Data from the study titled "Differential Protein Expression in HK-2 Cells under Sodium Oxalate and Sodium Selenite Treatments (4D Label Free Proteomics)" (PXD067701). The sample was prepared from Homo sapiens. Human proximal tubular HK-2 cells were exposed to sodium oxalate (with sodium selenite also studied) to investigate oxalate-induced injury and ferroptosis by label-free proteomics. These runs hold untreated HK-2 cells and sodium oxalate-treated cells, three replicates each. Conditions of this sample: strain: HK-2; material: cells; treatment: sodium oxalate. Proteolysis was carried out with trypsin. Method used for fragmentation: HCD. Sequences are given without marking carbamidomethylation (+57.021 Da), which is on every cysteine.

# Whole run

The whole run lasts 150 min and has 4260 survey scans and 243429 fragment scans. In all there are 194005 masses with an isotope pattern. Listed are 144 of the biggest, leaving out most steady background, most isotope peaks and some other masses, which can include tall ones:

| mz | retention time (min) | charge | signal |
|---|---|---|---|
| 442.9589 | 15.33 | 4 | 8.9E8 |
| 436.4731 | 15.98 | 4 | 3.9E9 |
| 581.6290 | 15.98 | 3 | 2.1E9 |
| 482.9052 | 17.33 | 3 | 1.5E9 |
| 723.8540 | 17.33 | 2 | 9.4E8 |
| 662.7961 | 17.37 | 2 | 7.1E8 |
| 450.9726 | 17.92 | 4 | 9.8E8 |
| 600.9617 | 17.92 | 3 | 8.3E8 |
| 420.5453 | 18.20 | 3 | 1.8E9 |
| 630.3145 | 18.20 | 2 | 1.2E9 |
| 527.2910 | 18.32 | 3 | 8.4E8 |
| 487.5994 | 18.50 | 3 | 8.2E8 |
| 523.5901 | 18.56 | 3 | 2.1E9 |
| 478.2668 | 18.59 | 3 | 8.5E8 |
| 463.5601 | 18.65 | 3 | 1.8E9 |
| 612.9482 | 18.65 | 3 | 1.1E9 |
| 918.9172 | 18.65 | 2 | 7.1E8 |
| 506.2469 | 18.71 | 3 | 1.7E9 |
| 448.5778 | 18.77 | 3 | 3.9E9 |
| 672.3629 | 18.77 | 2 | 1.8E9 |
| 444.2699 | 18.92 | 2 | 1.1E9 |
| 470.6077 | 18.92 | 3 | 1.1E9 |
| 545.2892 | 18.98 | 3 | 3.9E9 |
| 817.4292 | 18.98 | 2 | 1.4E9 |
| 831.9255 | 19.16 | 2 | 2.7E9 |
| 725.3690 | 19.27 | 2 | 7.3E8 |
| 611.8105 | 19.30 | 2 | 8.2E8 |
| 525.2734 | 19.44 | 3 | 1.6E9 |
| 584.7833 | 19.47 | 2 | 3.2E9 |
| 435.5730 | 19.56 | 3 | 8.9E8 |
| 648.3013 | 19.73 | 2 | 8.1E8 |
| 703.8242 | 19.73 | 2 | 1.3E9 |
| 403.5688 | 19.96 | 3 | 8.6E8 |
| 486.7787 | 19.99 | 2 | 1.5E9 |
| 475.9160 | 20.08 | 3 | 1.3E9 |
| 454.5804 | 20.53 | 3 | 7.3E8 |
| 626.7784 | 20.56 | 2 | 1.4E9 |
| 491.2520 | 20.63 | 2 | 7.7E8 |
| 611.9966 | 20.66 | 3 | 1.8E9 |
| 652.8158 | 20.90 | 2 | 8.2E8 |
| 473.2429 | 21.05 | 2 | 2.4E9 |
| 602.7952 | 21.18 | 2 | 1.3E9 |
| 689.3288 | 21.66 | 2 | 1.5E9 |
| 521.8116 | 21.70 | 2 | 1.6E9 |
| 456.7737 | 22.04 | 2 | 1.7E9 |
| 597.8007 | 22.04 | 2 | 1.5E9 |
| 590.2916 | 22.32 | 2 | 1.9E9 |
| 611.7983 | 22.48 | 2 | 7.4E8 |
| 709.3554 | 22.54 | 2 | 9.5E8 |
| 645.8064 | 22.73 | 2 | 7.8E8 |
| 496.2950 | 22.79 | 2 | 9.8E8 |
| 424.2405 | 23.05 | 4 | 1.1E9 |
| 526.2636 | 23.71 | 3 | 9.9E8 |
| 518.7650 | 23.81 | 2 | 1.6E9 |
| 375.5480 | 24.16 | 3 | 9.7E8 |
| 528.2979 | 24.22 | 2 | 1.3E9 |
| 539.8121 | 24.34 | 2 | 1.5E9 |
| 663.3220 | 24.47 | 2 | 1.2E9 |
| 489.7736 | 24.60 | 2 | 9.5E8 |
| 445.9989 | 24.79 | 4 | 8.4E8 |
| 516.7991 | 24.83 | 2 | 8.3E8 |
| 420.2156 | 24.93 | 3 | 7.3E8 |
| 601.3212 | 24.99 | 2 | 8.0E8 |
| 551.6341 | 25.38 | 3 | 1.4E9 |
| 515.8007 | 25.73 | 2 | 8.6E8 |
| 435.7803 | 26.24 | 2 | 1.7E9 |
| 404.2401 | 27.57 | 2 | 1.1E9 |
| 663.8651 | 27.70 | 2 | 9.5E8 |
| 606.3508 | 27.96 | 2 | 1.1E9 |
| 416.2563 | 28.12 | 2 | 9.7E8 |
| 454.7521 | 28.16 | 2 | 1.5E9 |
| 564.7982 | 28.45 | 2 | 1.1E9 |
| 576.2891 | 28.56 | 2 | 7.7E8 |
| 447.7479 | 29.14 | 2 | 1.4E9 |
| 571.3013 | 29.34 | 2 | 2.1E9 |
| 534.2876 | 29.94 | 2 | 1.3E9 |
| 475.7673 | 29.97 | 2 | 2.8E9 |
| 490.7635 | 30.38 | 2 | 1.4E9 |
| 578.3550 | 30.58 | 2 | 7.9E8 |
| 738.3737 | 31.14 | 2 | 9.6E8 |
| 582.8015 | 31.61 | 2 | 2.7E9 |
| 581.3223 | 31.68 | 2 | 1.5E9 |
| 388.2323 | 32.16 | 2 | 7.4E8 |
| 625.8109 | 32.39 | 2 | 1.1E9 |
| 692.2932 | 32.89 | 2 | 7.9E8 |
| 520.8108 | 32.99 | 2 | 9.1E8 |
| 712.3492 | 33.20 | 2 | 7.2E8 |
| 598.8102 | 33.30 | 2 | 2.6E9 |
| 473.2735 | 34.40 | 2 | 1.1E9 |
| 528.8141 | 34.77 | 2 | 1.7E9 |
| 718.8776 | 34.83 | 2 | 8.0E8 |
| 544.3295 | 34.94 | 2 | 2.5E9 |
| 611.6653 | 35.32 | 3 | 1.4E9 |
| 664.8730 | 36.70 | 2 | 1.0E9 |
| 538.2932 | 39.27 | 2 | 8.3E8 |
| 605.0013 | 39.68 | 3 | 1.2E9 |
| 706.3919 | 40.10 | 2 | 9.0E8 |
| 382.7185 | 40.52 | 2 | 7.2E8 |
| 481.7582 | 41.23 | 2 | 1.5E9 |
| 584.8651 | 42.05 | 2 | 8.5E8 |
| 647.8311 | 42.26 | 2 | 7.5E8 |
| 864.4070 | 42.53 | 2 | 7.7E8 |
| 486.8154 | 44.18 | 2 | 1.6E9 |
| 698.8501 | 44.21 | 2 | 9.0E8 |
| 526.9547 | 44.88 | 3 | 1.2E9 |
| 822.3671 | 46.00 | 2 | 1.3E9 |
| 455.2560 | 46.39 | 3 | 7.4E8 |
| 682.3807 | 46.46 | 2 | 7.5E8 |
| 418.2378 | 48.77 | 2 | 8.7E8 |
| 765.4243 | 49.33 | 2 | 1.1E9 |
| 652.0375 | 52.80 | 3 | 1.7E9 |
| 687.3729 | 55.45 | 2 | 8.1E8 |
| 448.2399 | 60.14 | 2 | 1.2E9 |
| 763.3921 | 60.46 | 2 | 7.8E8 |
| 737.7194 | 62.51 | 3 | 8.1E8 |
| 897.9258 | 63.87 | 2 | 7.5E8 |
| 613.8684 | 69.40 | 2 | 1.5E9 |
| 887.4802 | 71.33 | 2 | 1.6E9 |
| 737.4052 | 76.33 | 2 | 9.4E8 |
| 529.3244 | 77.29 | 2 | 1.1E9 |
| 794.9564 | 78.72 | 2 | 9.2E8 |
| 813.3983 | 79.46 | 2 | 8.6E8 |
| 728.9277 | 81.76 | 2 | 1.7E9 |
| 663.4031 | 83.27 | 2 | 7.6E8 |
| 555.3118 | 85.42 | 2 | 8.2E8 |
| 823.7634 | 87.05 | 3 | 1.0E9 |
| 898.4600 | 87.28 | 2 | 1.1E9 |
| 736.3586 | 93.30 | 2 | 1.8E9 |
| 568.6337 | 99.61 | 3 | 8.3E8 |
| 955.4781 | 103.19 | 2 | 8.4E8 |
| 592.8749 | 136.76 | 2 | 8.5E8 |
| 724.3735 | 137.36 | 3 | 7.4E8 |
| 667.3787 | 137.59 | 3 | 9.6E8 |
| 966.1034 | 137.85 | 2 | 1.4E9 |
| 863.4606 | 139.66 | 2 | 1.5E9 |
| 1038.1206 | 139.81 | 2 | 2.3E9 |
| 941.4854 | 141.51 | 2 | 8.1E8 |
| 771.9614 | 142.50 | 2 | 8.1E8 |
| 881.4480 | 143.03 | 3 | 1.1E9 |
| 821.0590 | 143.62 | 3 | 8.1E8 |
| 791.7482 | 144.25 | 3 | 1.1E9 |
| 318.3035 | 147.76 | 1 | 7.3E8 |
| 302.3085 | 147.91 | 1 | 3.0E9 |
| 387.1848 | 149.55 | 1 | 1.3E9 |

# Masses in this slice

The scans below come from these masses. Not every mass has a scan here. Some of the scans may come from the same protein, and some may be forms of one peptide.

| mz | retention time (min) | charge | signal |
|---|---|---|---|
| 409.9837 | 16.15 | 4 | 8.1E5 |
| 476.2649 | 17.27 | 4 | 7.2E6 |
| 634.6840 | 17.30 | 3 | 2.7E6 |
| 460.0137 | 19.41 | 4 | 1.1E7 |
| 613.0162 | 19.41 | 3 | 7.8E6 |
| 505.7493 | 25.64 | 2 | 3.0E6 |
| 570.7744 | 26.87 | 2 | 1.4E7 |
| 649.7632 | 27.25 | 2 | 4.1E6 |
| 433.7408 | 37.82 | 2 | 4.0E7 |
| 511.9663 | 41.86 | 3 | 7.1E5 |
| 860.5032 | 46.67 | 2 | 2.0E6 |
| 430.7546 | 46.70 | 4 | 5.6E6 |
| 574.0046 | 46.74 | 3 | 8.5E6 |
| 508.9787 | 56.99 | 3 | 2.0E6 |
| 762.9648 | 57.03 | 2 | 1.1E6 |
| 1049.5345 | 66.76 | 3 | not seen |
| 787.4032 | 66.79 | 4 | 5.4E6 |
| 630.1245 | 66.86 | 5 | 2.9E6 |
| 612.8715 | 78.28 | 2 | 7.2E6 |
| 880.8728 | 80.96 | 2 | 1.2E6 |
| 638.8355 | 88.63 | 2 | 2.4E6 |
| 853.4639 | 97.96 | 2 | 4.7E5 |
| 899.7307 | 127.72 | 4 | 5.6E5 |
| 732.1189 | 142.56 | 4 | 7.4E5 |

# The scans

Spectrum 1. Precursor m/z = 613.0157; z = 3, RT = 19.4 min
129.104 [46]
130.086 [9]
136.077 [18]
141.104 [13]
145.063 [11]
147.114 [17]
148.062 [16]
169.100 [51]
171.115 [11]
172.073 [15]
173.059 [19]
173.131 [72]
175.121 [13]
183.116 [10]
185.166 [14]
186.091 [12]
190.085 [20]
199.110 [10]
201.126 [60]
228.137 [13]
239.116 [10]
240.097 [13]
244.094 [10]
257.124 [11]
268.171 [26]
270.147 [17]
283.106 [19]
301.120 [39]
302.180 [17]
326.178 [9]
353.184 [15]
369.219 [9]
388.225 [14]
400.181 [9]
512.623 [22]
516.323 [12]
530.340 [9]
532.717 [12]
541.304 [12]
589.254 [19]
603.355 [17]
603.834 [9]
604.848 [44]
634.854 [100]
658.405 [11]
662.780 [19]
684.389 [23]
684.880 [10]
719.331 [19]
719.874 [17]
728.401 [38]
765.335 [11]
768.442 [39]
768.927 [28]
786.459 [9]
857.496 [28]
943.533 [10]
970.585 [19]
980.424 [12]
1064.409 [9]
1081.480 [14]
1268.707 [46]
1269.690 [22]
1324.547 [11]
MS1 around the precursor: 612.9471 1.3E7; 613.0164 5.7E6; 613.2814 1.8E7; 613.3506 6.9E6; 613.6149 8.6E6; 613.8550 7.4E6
Putative IDs:
#1 SLTPAVPVESKPDKPSGK [near certain, 99%]
Fragment assignments:
129.104	y1-18
130.086	y1-17
147.114	y1
173.131	a2
183.116	b2-18
201.126	b2
268.171	int(PAV)
270.147	int(TPA)
302.180	b3
326.178	int(PVE)
369.219	int(TPAV)
388.225	y4
512.623	y15^3
516.323	y5
541.304	int(PVESK)
634.854	y12^2
684.389	y13^2
728.401	y7
768.442	y15^2
943.533	y9
1268.707	y12

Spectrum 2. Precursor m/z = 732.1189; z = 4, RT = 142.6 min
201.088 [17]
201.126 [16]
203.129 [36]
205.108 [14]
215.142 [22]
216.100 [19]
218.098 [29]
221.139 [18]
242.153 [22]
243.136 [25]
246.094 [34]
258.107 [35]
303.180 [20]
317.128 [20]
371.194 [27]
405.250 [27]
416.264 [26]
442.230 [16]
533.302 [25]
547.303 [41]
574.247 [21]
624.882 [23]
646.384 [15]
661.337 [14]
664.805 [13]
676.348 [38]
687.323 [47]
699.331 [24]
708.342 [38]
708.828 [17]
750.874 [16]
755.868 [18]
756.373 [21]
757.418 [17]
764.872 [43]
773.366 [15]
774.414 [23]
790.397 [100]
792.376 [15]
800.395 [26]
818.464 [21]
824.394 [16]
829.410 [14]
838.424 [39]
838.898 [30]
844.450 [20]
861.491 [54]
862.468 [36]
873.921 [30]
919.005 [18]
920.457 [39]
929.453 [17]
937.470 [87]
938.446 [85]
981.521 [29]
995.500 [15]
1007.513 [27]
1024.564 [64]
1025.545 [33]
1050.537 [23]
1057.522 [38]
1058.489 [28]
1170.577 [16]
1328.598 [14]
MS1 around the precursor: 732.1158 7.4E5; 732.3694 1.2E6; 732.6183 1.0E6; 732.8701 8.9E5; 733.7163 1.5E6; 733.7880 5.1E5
Putative IDs:
#1 LEDNKEHSFEVSLFAELFNEMLQR [very likely, 90%]
Fragment assignments:
215.142	a2
243.136	b2
303.180	y2
416.264	y3
547.303	y4
664.805	b11^2
676.348	y5
699.331	b12-18^2
755.868	b13-18^2
756.373	b13-18^2 M+1
764.872	b13^2
773.366	y6-17
790.397	y6
829.410	b14-18^2
873.921	b15^2
929.453	b16-18^2
937.470	y7
938.446	b16^2
1050.537	y8
1328.598	b11

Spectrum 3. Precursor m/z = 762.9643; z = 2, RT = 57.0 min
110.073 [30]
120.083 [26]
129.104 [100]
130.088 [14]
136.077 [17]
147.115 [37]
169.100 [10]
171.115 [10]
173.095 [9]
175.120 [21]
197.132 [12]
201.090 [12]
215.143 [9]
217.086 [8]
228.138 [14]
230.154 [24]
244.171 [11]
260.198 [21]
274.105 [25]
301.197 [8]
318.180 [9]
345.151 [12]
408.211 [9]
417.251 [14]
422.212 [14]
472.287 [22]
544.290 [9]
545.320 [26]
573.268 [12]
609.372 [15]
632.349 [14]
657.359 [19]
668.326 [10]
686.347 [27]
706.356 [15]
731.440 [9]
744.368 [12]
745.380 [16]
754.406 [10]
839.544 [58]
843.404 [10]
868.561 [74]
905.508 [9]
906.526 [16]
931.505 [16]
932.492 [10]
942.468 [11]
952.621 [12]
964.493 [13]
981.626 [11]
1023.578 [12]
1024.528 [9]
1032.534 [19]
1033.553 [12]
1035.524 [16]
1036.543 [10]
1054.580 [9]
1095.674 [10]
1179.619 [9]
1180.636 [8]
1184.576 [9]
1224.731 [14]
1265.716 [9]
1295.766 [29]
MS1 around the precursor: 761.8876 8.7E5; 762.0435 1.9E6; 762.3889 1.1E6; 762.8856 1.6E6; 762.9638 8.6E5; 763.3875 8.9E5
Putative IDs:
#1 TKAENIPAVVIEIK [near certain, 99%]
Fragment assignments:
129.104	y1-18
130.088	y1-17
147.115	y1
230.154	b2
260.198	y2
657.359	b6
754.406	b7
868.561	y8
981.626	y9
1023.578	b10
1095.674	y10
1224.731	y11
1265.716	b12
1295.766	y12

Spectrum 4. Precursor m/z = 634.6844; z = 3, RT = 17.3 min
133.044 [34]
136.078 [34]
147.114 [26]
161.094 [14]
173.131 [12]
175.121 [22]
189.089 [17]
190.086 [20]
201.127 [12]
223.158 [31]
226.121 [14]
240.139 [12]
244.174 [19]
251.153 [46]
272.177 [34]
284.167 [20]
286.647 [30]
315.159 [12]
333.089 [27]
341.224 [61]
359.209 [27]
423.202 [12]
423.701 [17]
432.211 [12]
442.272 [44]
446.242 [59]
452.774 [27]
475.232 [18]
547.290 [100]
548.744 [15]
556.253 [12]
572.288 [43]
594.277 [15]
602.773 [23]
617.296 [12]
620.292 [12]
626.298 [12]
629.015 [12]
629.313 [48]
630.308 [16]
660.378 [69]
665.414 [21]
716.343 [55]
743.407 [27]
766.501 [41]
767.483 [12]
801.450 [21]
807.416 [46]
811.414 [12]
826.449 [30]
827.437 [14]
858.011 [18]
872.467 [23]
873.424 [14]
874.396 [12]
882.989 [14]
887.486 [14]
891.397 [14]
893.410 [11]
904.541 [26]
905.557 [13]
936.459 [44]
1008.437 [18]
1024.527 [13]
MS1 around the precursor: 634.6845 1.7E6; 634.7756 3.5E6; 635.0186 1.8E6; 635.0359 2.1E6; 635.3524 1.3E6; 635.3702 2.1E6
Putative IDs:
#1 HLLDDNGQDKPVKPPTK [near certain, 99%]
Fragment assignments:
147.114	y1
223.158	a2
240.139	b4^2
251.153	b2
442.272	y4
594.277	b5
617.296	b11^2
629.015	precursor-17^3
766.501	y7
826.449	y15^2
882.989	y16^2
893.410	b8
1008.437	b9

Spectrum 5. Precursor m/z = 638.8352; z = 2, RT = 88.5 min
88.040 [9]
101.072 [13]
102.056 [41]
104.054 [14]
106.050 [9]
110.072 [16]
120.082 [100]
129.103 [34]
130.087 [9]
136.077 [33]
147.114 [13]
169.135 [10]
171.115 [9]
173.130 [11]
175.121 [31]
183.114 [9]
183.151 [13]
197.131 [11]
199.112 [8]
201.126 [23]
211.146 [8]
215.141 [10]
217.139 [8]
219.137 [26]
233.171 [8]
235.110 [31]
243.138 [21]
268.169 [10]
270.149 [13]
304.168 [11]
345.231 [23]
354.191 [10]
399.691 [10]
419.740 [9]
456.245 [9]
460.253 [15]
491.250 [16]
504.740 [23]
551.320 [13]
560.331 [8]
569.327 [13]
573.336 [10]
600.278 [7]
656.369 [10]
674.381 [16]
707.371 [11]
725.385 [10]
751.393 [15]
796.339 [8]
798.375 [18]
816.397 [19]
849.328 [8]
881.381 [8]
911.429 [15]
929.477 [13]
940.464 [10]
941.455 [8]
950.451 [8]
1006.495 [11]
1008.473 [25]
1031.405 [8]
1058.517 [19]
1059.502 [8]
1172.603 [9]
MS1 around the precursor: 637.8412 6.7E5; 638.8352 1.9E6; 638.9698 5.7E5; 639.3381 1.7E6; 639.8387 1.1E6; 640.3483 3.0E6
Putative IDs:
#1 TPAVSISCLELS [near certain, 99%]
Fragment assignments:
88.040	y1-18
102.056	immonium E
106.050	y1
171.115	a2
199.112	b2
201.126	y2-18
219.137	y2
268.169	int(PAV)
270.149	b3
456.245	b5
551.320	b6-18
569.327	b6
656.369	b7
798.375	b8-18
816.397	b8
929.477	b9
1058.517	b10

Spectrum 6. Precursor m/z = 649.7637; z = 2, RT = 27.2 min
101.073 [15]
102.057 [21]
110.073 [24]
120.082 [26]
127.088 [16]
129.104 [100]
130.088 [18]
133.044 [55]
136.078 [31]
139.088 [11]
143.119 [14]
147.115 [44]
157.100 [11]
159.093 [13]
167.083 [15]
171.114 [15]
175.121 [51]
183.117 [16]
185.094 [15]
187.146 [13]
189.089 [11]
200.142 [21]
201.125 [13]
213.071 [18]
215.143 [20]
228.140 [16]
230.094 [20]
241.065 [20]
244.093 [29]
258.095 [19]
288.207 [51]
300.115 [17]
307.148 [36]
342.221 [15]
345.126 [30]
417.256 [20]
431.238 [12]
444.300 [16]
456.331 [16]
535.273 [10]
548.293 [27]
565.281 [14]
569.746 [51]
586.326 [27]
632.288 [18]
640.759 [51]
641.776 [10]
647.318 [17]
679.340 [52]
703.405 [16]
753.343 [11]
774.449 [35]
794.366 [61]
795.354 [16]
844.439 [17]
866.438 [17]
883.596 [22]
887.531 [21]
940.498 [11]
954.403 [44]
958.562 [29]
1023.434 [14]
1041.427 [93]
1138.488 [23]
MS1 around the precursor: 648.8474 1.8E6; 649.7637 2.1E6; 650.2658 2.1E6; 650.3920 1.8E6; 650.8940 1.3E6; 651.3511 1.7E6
Putative IDs:
#1 CPSCDMMELR [near certain, 99%]
Fragment assignments:
102.057	immonium E
133.044	a1
175.121	y1
258.095	b2
288.207	y2
345.126	b3
417.256	y3
548.293	y4
569.746	y9^2
640.759	precursor-18^2
679.340	y5
794.366	y6
954.403	y7
1041.427	y8
1138.488	y9

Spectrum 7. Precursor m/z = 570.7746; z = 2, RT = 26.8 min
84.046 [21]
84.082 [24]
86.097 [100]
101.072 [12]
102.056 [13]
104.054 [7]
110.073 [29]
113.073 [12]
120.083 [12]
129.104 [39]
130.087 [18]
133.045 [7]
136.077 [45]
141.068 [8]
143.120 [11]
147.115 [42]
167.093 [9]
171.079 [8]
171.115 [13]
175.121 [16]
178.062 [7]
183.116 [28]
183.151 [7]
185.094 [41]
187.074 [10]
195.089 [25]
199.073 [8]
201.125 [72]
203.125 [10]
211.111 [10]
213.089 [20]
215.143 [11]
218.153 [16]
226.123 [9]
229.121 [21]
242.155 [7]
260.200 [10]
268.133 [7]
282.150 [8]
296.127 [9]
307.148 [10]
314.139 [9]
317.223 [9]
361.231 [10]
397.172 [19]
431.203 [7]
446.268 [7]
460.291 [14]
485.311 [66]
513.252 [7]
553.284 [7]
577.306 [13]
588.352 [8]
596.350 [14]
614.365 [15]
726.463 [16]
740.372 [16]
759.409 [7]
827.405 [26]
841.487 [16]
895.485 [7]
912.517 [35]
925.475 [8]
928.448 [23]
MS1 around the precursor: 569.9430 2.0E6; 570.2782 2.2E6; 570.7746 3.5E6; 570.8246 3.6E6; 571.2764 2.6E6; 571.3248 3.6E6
Putative IDs:
#1 DPTSYMEVAK [near certain, 99%]
Fragment assignments:
84.046	immonium E-18
84.082	immonium K-17
102.056	immonium E
104.054	immonium M
129.104	y1-18
130.087	y1-17
136.077	immonium Y
147.115	y1
185.094	a2
201.125	y2-17
213.089	b2
218.153	y2
296.127	b3-18
314.139	b3
317.223	y3
431.203	int(MEVA)
446.268	y4
513.252	y9^2
577.306	y5
740.372	y6
827.405	y7
928.448	y8

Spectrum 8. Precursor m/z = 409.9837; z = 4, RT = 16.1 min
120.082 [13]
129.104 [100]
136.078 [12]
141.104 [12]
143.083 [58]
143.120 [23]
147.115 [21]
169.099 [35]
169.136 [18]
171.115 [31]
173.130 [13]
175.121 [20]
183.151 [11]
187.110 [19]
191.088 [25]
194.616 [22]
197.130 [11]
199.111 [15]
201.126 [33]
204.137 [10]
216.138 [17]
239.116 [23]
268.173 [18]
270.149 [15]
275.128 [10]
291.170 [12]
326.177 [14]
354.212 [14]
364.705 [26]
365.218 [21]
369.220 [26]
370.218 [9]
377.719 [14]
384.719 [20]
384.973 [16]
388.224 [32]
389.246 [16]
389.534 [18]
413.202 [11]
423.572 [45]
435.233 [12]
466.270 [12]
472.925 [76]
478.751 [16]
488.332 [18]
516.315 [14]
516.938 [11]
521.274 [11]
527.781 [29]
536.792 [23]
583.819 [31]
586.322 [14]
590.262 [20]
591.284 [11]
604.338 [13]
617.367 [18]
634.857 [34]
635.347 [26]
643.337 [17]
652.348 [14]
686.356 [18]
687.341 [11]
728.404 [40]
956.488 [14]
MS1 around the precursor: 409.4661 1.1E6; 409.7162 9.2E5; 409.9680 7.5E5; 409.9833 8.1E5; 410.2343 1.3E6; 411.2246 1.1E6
Compared with scan 1, the neutral mass is about 200.12 Da lighter. Recurring here: that scan's y1, y4, y5, y7 and y12^2.
Putative IDs:
#1 TPAVPVESKPDKPSGK [near certain, 99%]
Fragment assignments:
129.104	y1-18
147.115	y1
171.115	a2
187.110	y2-17
194.616	y4^2
199.111	b2
204.137	y2
270.149	b3
291.170	y3
326.177	int(PVE)
364.705	y7^2
369.220	b4
370.218	y4-18
384.719	y15^4
384.973	y15^4 M+1
388.224	y4
423.572	y12^3
466.270	b5
516.315	y5
527.781	y10-18^2
536.792	y10^2
586.322	y11^2
634.857	y12^2
728.404	y7

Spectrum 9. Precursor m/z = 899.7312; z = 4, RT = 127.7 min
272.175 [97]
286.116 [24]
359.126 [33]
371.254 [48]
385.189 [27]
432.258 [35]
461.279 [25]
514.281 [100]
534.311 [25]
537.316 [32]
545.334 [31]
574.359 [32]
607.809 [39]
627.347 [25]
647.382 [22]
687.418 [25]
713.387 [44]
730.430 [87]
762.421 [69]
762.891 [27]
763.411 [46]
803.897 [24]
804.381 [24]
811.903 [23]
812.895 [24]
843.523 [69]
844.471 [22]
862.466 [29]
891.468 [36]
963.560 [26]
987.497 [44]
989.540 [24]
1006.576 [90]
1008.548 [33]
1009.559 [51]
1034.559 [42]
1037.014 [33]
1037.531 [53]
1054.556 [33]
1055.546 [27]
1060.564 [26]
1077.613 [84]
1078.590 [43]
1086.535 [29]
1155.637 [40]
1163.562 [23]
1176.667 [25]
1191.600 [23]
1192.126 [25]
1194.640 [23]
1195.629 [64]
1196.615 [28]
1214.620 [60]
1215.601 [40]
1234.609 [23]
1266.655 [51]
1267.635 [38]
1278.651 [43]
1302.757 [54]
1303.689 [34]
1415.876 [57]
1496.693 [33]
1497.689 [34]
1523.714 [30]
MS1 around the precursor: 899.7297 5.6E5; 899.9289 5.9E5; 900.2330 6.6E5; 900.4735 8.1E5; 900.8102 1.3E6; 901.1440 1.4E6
Putative IDs:
#1 KGHELVNIYCPIVVSNAGLFNTYEHLLPGNAR [toss-up, 60%]
#2 something unlisted [toss-up, 40%]
Fragment assignments:
514.281	y5
607.809	b10^2
627.347	y6
762.421	b13^2
987.497	y18^2
989.540	y9-17
1037.014	y19^2
1037.531	b9-17
1054.556	b9
1060.564	b28^3
1196.615	b10-18
1214.620	b10

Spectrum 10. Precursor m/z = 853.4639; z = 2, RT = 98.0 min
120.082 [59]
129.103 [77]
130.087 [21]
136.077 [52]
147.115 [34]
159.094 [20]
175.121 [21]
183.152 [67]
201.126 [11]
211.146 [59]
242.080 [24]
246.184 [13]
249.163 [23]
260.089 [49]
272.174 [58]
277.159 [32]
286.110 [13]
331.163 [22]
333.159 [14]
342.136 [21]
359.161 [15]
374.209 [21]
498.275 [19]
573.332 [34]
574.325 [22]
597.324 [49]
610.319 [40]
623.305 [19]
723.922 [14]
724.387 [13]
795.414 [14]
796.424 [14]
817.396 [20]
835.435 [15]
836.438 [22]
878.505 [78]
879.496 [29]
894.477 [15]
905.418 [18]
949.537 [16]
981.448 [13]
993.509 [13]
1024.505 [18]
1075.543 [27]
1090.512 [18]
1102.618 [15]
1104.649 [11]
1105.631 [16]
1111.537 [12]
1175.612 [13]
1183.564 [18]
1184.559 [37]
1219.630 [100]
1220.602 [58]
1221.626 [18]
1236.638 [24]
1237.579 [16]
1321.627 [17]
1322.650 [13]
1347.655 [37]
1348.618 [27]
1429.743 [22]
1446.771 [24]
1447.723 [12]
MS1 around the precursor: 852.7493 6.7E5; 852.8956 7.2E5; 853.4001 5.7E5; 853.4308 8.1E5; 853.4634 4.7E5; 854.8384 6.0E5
Putative IDs:
#1 IYPLPEDPAIPMPPR [very likely, 85%]
#2 something unlisted [long shot, 15%]
Fragment assignments:
136.077	immonium Y
175.121	y1
249.163	a2
272.174	y2
277.159	b2
342.136	int(PED)
374.209	b3
597.324	y5
610.319	y11^2
878.505	y8
993.509	y9
1219.630	y11
1429.743	y13

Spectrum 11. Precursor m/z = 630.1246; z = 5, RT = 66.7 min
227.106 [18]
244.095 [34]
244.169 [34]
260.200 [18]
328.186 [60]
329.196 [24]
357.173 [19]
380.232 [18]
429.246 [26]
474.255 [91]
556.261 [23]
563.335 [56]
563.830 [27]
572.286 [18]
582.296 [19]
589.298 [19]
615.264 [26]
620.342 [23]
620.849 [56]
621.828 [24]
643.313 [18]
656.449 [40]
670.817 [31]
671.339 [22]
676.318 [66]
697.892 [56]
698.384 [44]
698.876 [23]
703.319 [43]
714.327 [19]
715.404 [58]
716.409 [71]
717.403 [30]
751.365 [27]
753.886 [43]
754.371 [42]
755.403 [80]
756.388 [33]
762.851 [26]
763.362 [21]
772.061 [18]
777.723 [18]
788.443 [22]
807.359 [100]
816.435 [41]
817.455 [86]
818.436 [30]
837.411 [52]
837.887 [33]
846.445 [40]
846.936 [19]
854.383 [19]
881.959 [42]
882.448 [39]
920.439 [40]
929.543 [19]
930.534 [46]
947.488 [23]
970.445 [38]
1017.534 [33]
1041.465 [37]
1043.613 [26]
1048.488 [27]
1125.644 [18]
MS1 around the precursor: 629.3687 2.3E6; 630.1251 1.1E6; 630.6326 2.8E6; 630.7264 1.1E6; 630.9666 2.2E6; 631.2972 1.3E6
Putative IDs:
#1 GKDEAMAIGGHWSPSLDGPDPEKDPSVLIK [very likely, 90%]
Fragment assignments:
260.200	y2
563.335	y10^2
620.849	y11^2
656.449	y6
670.817	b13^2
697.892	y13^2
703.319	b7
755.403	y14^2
762.851	b15^2
777.723	y22^3
846.445	y16-18^2
846.936	y16-17^2
947.488	y18^2
1125.644	y10

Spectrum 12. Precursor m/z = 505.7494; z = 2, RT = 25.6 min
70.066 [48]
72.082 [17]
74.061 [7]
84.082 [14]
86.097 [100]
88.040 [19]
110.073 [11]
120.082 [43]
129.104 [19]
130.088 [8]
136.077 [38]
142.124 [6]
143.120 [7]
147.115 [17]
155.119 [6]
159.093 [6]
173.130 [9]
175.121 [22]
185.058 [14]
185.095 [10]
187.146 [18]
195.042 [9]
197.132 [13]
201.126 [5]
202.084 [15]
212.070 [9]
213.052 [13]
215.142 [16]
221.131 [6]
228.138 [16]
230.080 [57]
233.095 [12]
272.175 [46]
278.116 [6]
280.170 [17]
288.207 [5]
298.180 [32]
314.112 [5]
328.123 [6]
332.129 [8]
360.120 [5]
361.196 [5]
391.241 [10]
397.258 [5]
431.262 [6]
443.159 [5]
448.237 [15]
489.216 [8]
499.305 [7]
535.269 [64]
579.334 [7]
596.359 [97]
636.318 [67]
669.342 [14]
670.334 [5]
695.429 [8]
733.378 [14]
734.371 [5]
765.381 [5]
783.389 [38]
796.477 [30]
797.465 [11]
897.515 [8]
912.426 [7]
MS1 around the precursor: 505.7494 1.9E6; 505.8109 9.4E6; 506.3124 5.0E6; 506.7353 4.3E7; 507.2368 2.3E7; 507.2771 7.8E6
Putative IDs:
#1 YNPNMPFK [toss-up, 60%]
#2 something unlisted [toss-up, 40%]
Fragment assignments:
70.066	immonium P
84.082	immonium K-17
120.082	immonium F
129.104	y1-18
130.088	y1-17
136.077	immonium Y
147.115	y1
278.116	b2
391.241	y3
489.216	b4
636.318	y5
733.378	y6

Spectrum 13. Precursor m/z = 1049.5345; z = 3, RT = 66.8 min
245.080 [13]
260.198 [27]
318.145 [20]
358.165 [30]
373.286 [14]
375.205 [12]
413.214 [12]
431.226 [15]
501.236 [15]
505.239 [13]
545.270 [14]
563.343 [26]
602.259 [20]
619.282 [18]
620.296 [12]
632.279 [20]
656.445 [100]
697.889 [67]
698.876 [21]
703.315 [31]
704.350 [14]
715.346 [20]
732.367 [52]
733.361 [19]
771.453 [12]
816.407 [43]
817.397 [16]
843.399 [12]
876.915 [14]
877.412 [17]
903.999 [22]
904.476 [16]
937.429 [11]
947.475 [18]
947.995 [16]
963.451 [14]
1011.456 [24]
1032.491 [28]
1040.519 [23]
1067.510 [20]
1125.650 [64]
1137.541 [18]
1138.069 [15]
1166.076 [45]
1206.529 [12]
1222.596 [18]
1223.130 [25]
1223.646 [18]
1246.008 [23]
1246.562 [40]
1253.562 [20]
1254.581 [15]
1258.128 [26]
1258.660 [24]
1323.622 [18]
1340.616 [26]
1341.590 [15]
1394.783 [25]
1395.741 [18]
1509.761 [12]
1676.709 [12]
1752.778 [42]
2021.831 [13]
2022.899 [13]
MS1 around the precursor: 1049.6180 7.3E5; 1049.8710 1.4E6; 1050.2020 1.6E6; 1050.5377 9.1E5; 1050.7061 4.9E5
The same neutral mass as scan 11, at another charge and at about the same time. Shared peaks include scan 11's b7, y2, y6, y10, y10^2 and y13^2.
Putative IDs:
#1 GKDEAMAIGGHWSPSLDGPDPEKDPSVLIK [very likely, 90%]
Fragment assignments:
245.080	int(DE)
260.198	y2
373.286	y3
501.236	b5
563.343	y10^2
632.279	b6
656.445	y6
697.889	y13^2
703.315	b7
771.453	y7
816.407	b8
876.915	b17^2
877.412	b17^2 M+1
903.999	y17^2
1011.456	b20^2
1040.519	y19^2
1067.510	b11
1125.650	y10
1166.076	y22^2
1223.646	y11-17
1253.562	b12
1258.128	y24^2
1340.616	b13
1394.783	y13
1509.761	y14
1752.778	b17

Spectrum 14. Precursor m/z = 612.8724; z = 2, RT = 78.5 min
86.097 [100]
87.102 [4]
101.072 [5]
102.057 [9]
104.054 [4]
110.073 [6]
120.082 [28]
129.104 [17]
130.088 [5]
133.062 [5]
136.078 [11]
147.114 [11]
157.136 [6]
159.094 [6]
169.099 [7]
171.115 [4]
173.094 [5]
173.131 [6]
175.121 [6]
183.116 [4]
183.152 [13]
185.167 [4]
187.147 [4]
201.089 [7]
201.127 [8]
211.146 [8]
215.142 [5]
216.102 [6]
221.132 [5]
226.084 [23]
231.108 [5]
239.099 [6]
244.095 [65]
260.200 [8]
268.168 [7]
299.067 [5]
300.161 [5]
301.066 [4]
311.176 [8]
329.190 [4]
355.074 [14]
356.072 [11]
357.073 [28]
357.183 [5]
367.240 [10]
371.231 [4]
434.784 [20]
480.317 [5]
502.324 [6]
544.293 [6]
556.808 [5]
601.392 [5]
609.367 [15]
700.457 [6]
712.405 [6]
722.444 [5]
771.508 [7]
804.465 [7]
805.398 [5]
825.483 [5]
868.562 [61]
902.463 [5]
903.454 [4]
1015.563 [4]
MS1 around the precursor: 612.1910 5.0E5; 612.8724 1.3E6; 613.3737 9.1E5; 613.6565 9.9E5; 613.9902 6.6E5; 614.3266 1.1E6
Compared with scan 3, the neutral mass is about 300.18 Da lighter. The peaks in common include that scan's y1, y2 and y8. Shifted by that mass: that scan's b6 to 357.183 (b3 here).
Putative IDs:
#1 ENIPAVVIEIK [near certain, 99%]
Fragment assignments:
86.097	immonium L/I
87.102	immonium L/I M+1
102.057	a1
129.104	y1-18
130.088	y1-17
147.114	y1
169.099	int(PA)
171.115	int(AV)
183.152	int(IP-28)
211.146	int(IP)
216.102	a2
226.084	b2-18
244.095	b2
260.200	y2
268.168	int(PAV)
329.190	a3
357.183	b3
367.240	int(PAVV)
371.231	y3-18
434.784	y8^2
502.324	y4
601.392	y5
609.367	int(PAVVIE)
700.457	y6
771.508	y7
868.562	y8

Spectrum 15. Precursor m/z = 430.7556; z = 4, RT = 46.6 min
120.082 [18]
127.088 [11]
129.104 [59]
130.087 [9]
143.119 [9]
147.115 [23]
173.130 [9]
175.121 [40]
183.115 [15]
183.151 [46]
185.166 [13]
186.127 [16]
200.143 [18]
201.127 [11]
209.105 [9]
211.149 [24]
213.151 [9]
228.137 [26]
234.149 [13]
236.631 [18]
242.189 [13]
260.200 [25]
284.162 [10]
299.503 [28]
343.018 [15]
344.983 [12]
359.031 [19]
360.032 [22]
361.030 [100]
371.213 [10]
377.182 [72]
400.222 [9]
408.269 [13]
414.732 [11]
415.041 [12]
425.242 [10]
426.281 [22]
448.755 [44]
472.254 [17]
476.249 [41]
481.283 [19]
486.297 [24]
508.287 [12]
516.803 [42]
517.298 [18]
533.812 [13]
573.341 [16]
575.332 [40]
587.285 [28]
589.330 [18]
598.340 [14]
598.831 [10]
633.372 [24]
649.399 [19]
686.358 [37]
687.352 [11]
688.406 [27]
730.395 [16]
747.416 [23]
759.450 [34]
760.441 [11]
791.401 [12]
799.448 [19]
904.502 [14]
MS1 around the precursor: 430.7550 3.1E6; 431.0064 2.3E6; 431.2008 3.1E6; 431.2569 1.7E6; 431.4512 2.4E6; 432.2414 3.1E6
Putative IDs:
#1 KLPSVEGLHAIVVSDR [near certain, 99%]
Fragment assignments:
175.121	y1
242.189	b2
284.162	int(PSV)
299.503	y8^3
371.213	y7-18^2
377.182	y3
408.269	b4-18
426.281	b4
448.755	y8^2
476.249	y4
481.283	b9^2
508.287	b10-17^2
516.803	b10^2
533.812	y10^2
573.341	b11^2
575.332	y5
589.330	y11-18^2
598.340	y11^2
688.406	y6
759.450	y7

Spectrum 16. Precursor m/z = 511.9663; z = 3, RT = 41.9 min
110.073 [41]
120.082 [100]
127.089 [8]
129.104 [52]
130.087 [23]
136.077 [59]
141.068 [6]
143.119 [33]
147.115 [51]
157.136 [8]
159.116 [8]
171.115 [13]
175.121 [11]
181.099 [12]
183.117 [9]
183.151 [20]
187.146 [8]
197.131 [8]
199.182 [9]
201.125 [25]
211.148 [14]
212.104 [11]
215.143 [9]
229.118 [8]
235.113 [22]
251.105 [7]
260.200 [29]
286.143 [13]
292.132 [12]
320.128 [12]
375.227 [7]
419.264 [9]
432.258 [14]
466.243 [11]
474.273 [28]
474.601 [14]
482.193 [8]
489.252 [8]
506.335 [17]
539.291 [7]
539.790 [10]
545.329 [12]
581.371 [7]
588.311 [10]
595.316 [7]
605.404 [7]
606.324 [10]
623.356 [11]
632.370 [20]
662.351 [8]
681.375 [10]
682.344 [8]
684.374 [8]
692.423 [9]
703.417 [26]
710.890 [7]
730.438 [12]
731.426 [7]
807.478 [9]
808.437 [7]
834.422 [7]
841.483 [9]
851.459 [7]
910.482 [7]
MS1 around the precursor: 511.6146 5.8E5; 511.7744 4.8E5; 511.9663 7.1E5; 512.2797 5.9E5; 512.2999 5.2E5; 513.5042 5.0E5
Putative IDs:
#1 IPLDQGSELHVVVK [toss-up, 55%]
#2 something unlisted [toss-up, 45%]
Fragment assignments:
110.073	immonium H
129.104	y1-18
130.087	y1-17
147.115	y1
183.151	a2
211.148	b2
539.790	y10-17^2
581.371	y5
595.316	b11^2
606.324	b6-18
710.890	y13^2

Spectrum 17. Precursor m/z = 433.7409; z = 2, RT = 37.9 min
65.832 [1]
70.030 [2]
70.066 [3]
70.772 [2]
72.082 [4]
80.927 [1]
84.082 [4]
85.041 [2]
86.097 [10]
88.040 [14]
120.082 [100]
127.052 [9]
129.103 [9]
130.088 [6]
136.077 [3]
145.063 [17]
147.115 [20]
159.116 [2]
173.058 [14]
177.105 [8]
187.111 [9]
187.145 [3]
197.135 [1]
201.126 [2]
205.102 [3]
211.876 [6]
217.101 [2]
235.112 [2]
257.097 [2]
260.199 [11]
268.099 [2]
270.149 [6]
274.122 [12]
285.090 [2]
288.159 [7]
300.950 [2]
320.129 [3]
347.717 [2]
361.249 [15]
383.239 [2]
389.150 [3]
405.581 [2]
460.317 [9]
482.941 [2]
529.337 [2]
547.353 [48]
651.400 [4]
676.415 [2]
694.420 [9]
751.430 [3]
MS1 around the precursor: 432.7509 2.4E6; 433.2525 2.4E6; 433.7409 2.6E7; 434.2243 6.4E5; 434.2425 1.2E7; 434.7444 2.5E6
Putative IDs:
#1 DGSFVTLK [likely, 65%]
#2 DGFSVTLK [long shot, 25%]
These differ by one swap of neighbours.
Fragment assignments (best match):
72.082	immonium V
84.082	immonium K-17
86.097	immonium L/I
88.040	a1
120.082	immonium F
129.103	y1-18
130.088	y1-17
145.063	a2
147.115	y1
173.058	b2
201.126	int(VT)
217.101	int(SF-18)
235.112	int(SF)
260.199	y2
347.717	y6^2
361.249	y3
389.150	b4-18
460.317	y4
676.415	y6-18
694.420	y6

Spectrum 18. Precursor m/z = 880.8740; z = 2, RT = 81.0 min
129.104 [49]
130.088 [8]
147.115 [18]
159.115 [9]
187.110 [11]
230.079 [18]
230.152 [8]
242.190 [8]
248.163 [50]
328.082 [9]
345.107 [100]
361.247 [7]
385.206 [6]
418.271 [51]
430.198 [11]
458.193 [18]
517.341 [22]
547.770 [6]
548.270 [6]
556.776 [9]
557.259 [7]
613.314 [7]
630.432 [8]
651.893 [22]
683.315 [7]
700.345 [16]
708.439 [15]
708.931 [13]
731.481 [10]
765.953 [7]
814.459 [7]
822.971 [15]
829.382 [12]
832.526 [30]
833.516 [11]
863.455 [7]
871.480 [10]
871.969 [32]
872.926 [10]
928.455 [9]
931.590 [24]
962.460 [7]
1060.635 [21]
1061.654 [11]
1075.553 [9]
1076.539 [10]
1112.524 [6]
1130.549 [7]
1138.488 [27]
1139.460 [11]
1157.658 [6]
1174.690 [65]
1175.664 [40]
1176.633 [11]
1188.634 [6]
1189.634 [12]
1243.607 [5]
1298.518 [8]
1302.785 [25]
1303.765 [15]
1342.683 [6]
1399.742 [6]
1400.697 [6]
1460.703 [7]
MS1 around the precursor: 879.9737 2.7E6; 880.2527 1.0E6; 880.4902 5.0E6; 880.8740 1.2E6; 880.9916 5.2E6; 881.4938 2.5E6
Putative IDs:
#1 FSLDCPSCDMMELR [toss-up, 60%]
#2 something unlisted [toss-up, 40%]
Fragment assignments:
1138.488	y9
1298.518	y10

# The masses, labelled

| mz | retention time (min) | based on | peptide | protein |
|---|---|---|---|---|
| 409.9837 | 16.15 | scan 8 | TPAVPVESKPDKPSGK | CAST |
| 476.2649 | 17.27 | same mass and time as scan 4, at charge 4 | HLLDDNGQDKPVKPPTK | CAST |
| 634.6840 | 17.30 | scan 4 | HLLDDNGQDKPVKPPTK | CAST |
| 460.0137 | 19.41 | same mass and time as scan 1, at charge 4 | SLTPAVPVESKPDKPSGK | CAST |
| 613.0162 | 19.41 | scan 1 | SLTPAVPVESKPDKPSGK | CAST |
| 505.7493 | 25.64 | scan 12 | YNPNMPFK (uncertain) | CCAR1, if the peptide is right |
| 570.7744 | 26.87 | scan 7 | DPTSYMEVAK | SLC30A1 |
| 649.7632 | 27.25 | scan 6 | CPSCDMMELR | CCAR1 |
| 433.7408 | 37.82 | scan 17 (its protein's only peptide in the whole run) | DGSFVTLK (uncertain) | BMAL2, if the peptide is right (rests on one peptide) |
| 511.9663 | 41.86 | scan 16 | IPLDQGSELHVVVK (uncertain) | DYSF, if the peptide is right |
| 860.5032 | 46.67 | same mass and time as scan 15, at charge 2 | KLPSVEGLHAIVVSDR | LAMTOR3 |
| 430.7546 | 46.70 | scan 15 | KLPSVEGLHAIVVSDR | LAMTOR3 |
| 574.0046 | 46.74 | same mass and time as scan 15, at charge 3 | KLPSVEGLHAIVVSDR | LAMTOR3 |
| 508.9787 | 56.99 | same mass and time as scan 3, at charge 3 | TKAENIPAVVIEIK | SLC30A1 |
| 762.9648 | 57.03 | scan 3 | TKAENIPAVVIEIK | SLC30A1 |
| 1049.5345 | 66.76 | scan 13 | GKDEAMAIGGHWSPSLDGPDPEKDPSVLIK | CCAR1 |
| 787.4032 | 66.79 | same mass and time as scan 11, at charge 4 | GKDEAMAIGGHWSPSLDGPDPEKDPSVLIK | CCAR1 |
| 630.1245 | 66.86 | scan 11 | GKDEAMAIGGHWSPSLDGPDPEKDPSVLIK | CCAR1 |
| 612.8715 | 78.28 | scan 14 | ENIPAVVIEIK | SLC30A1 |
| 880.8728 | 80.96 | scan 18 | FSLDCPSCDMMELR (uncertain) | CCAR1, if the peptide is right |
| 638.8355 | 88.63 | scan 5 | TPAVSISCLELS | SLC30A1 |
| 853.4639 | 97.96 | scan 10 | IYPLPEDPAIPMPPR | DYSF |
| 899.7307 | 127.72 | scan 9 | KGHELVNIYCPIVVSNAGLFNTYEHLLPGNAR (uncertain) | RETSAT, if the peptide is right |
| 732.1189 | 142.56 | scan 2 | LEDNKEHSFEVSLFAELFNEMLQR | CCAR1 |

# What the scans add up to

- Scans 1, 4 and 8: 3 peptides of Calpastatin (CAST, P20810). These scans cover residues 133-150 and 620-636 of its 708 residues.
- Scans 2, 6, 11 and 13: 3 peptides of Cell division cycle and apoptosis regulator protein 1 (CCAR1, Q8IX12). These scans cover residues 373-382, 493-522 and 757-780 of its 1150 residues. Scans 12 and 18 may belong here too.
- Scans 3, 5, 7 and 14: 4 peptides of Proton-coupled zinc antiporter SLC30A1 (SLC30A1, Q9Y6M5). These scans cover residues 392-401, 462-473 and 483-496 of its 507 residues.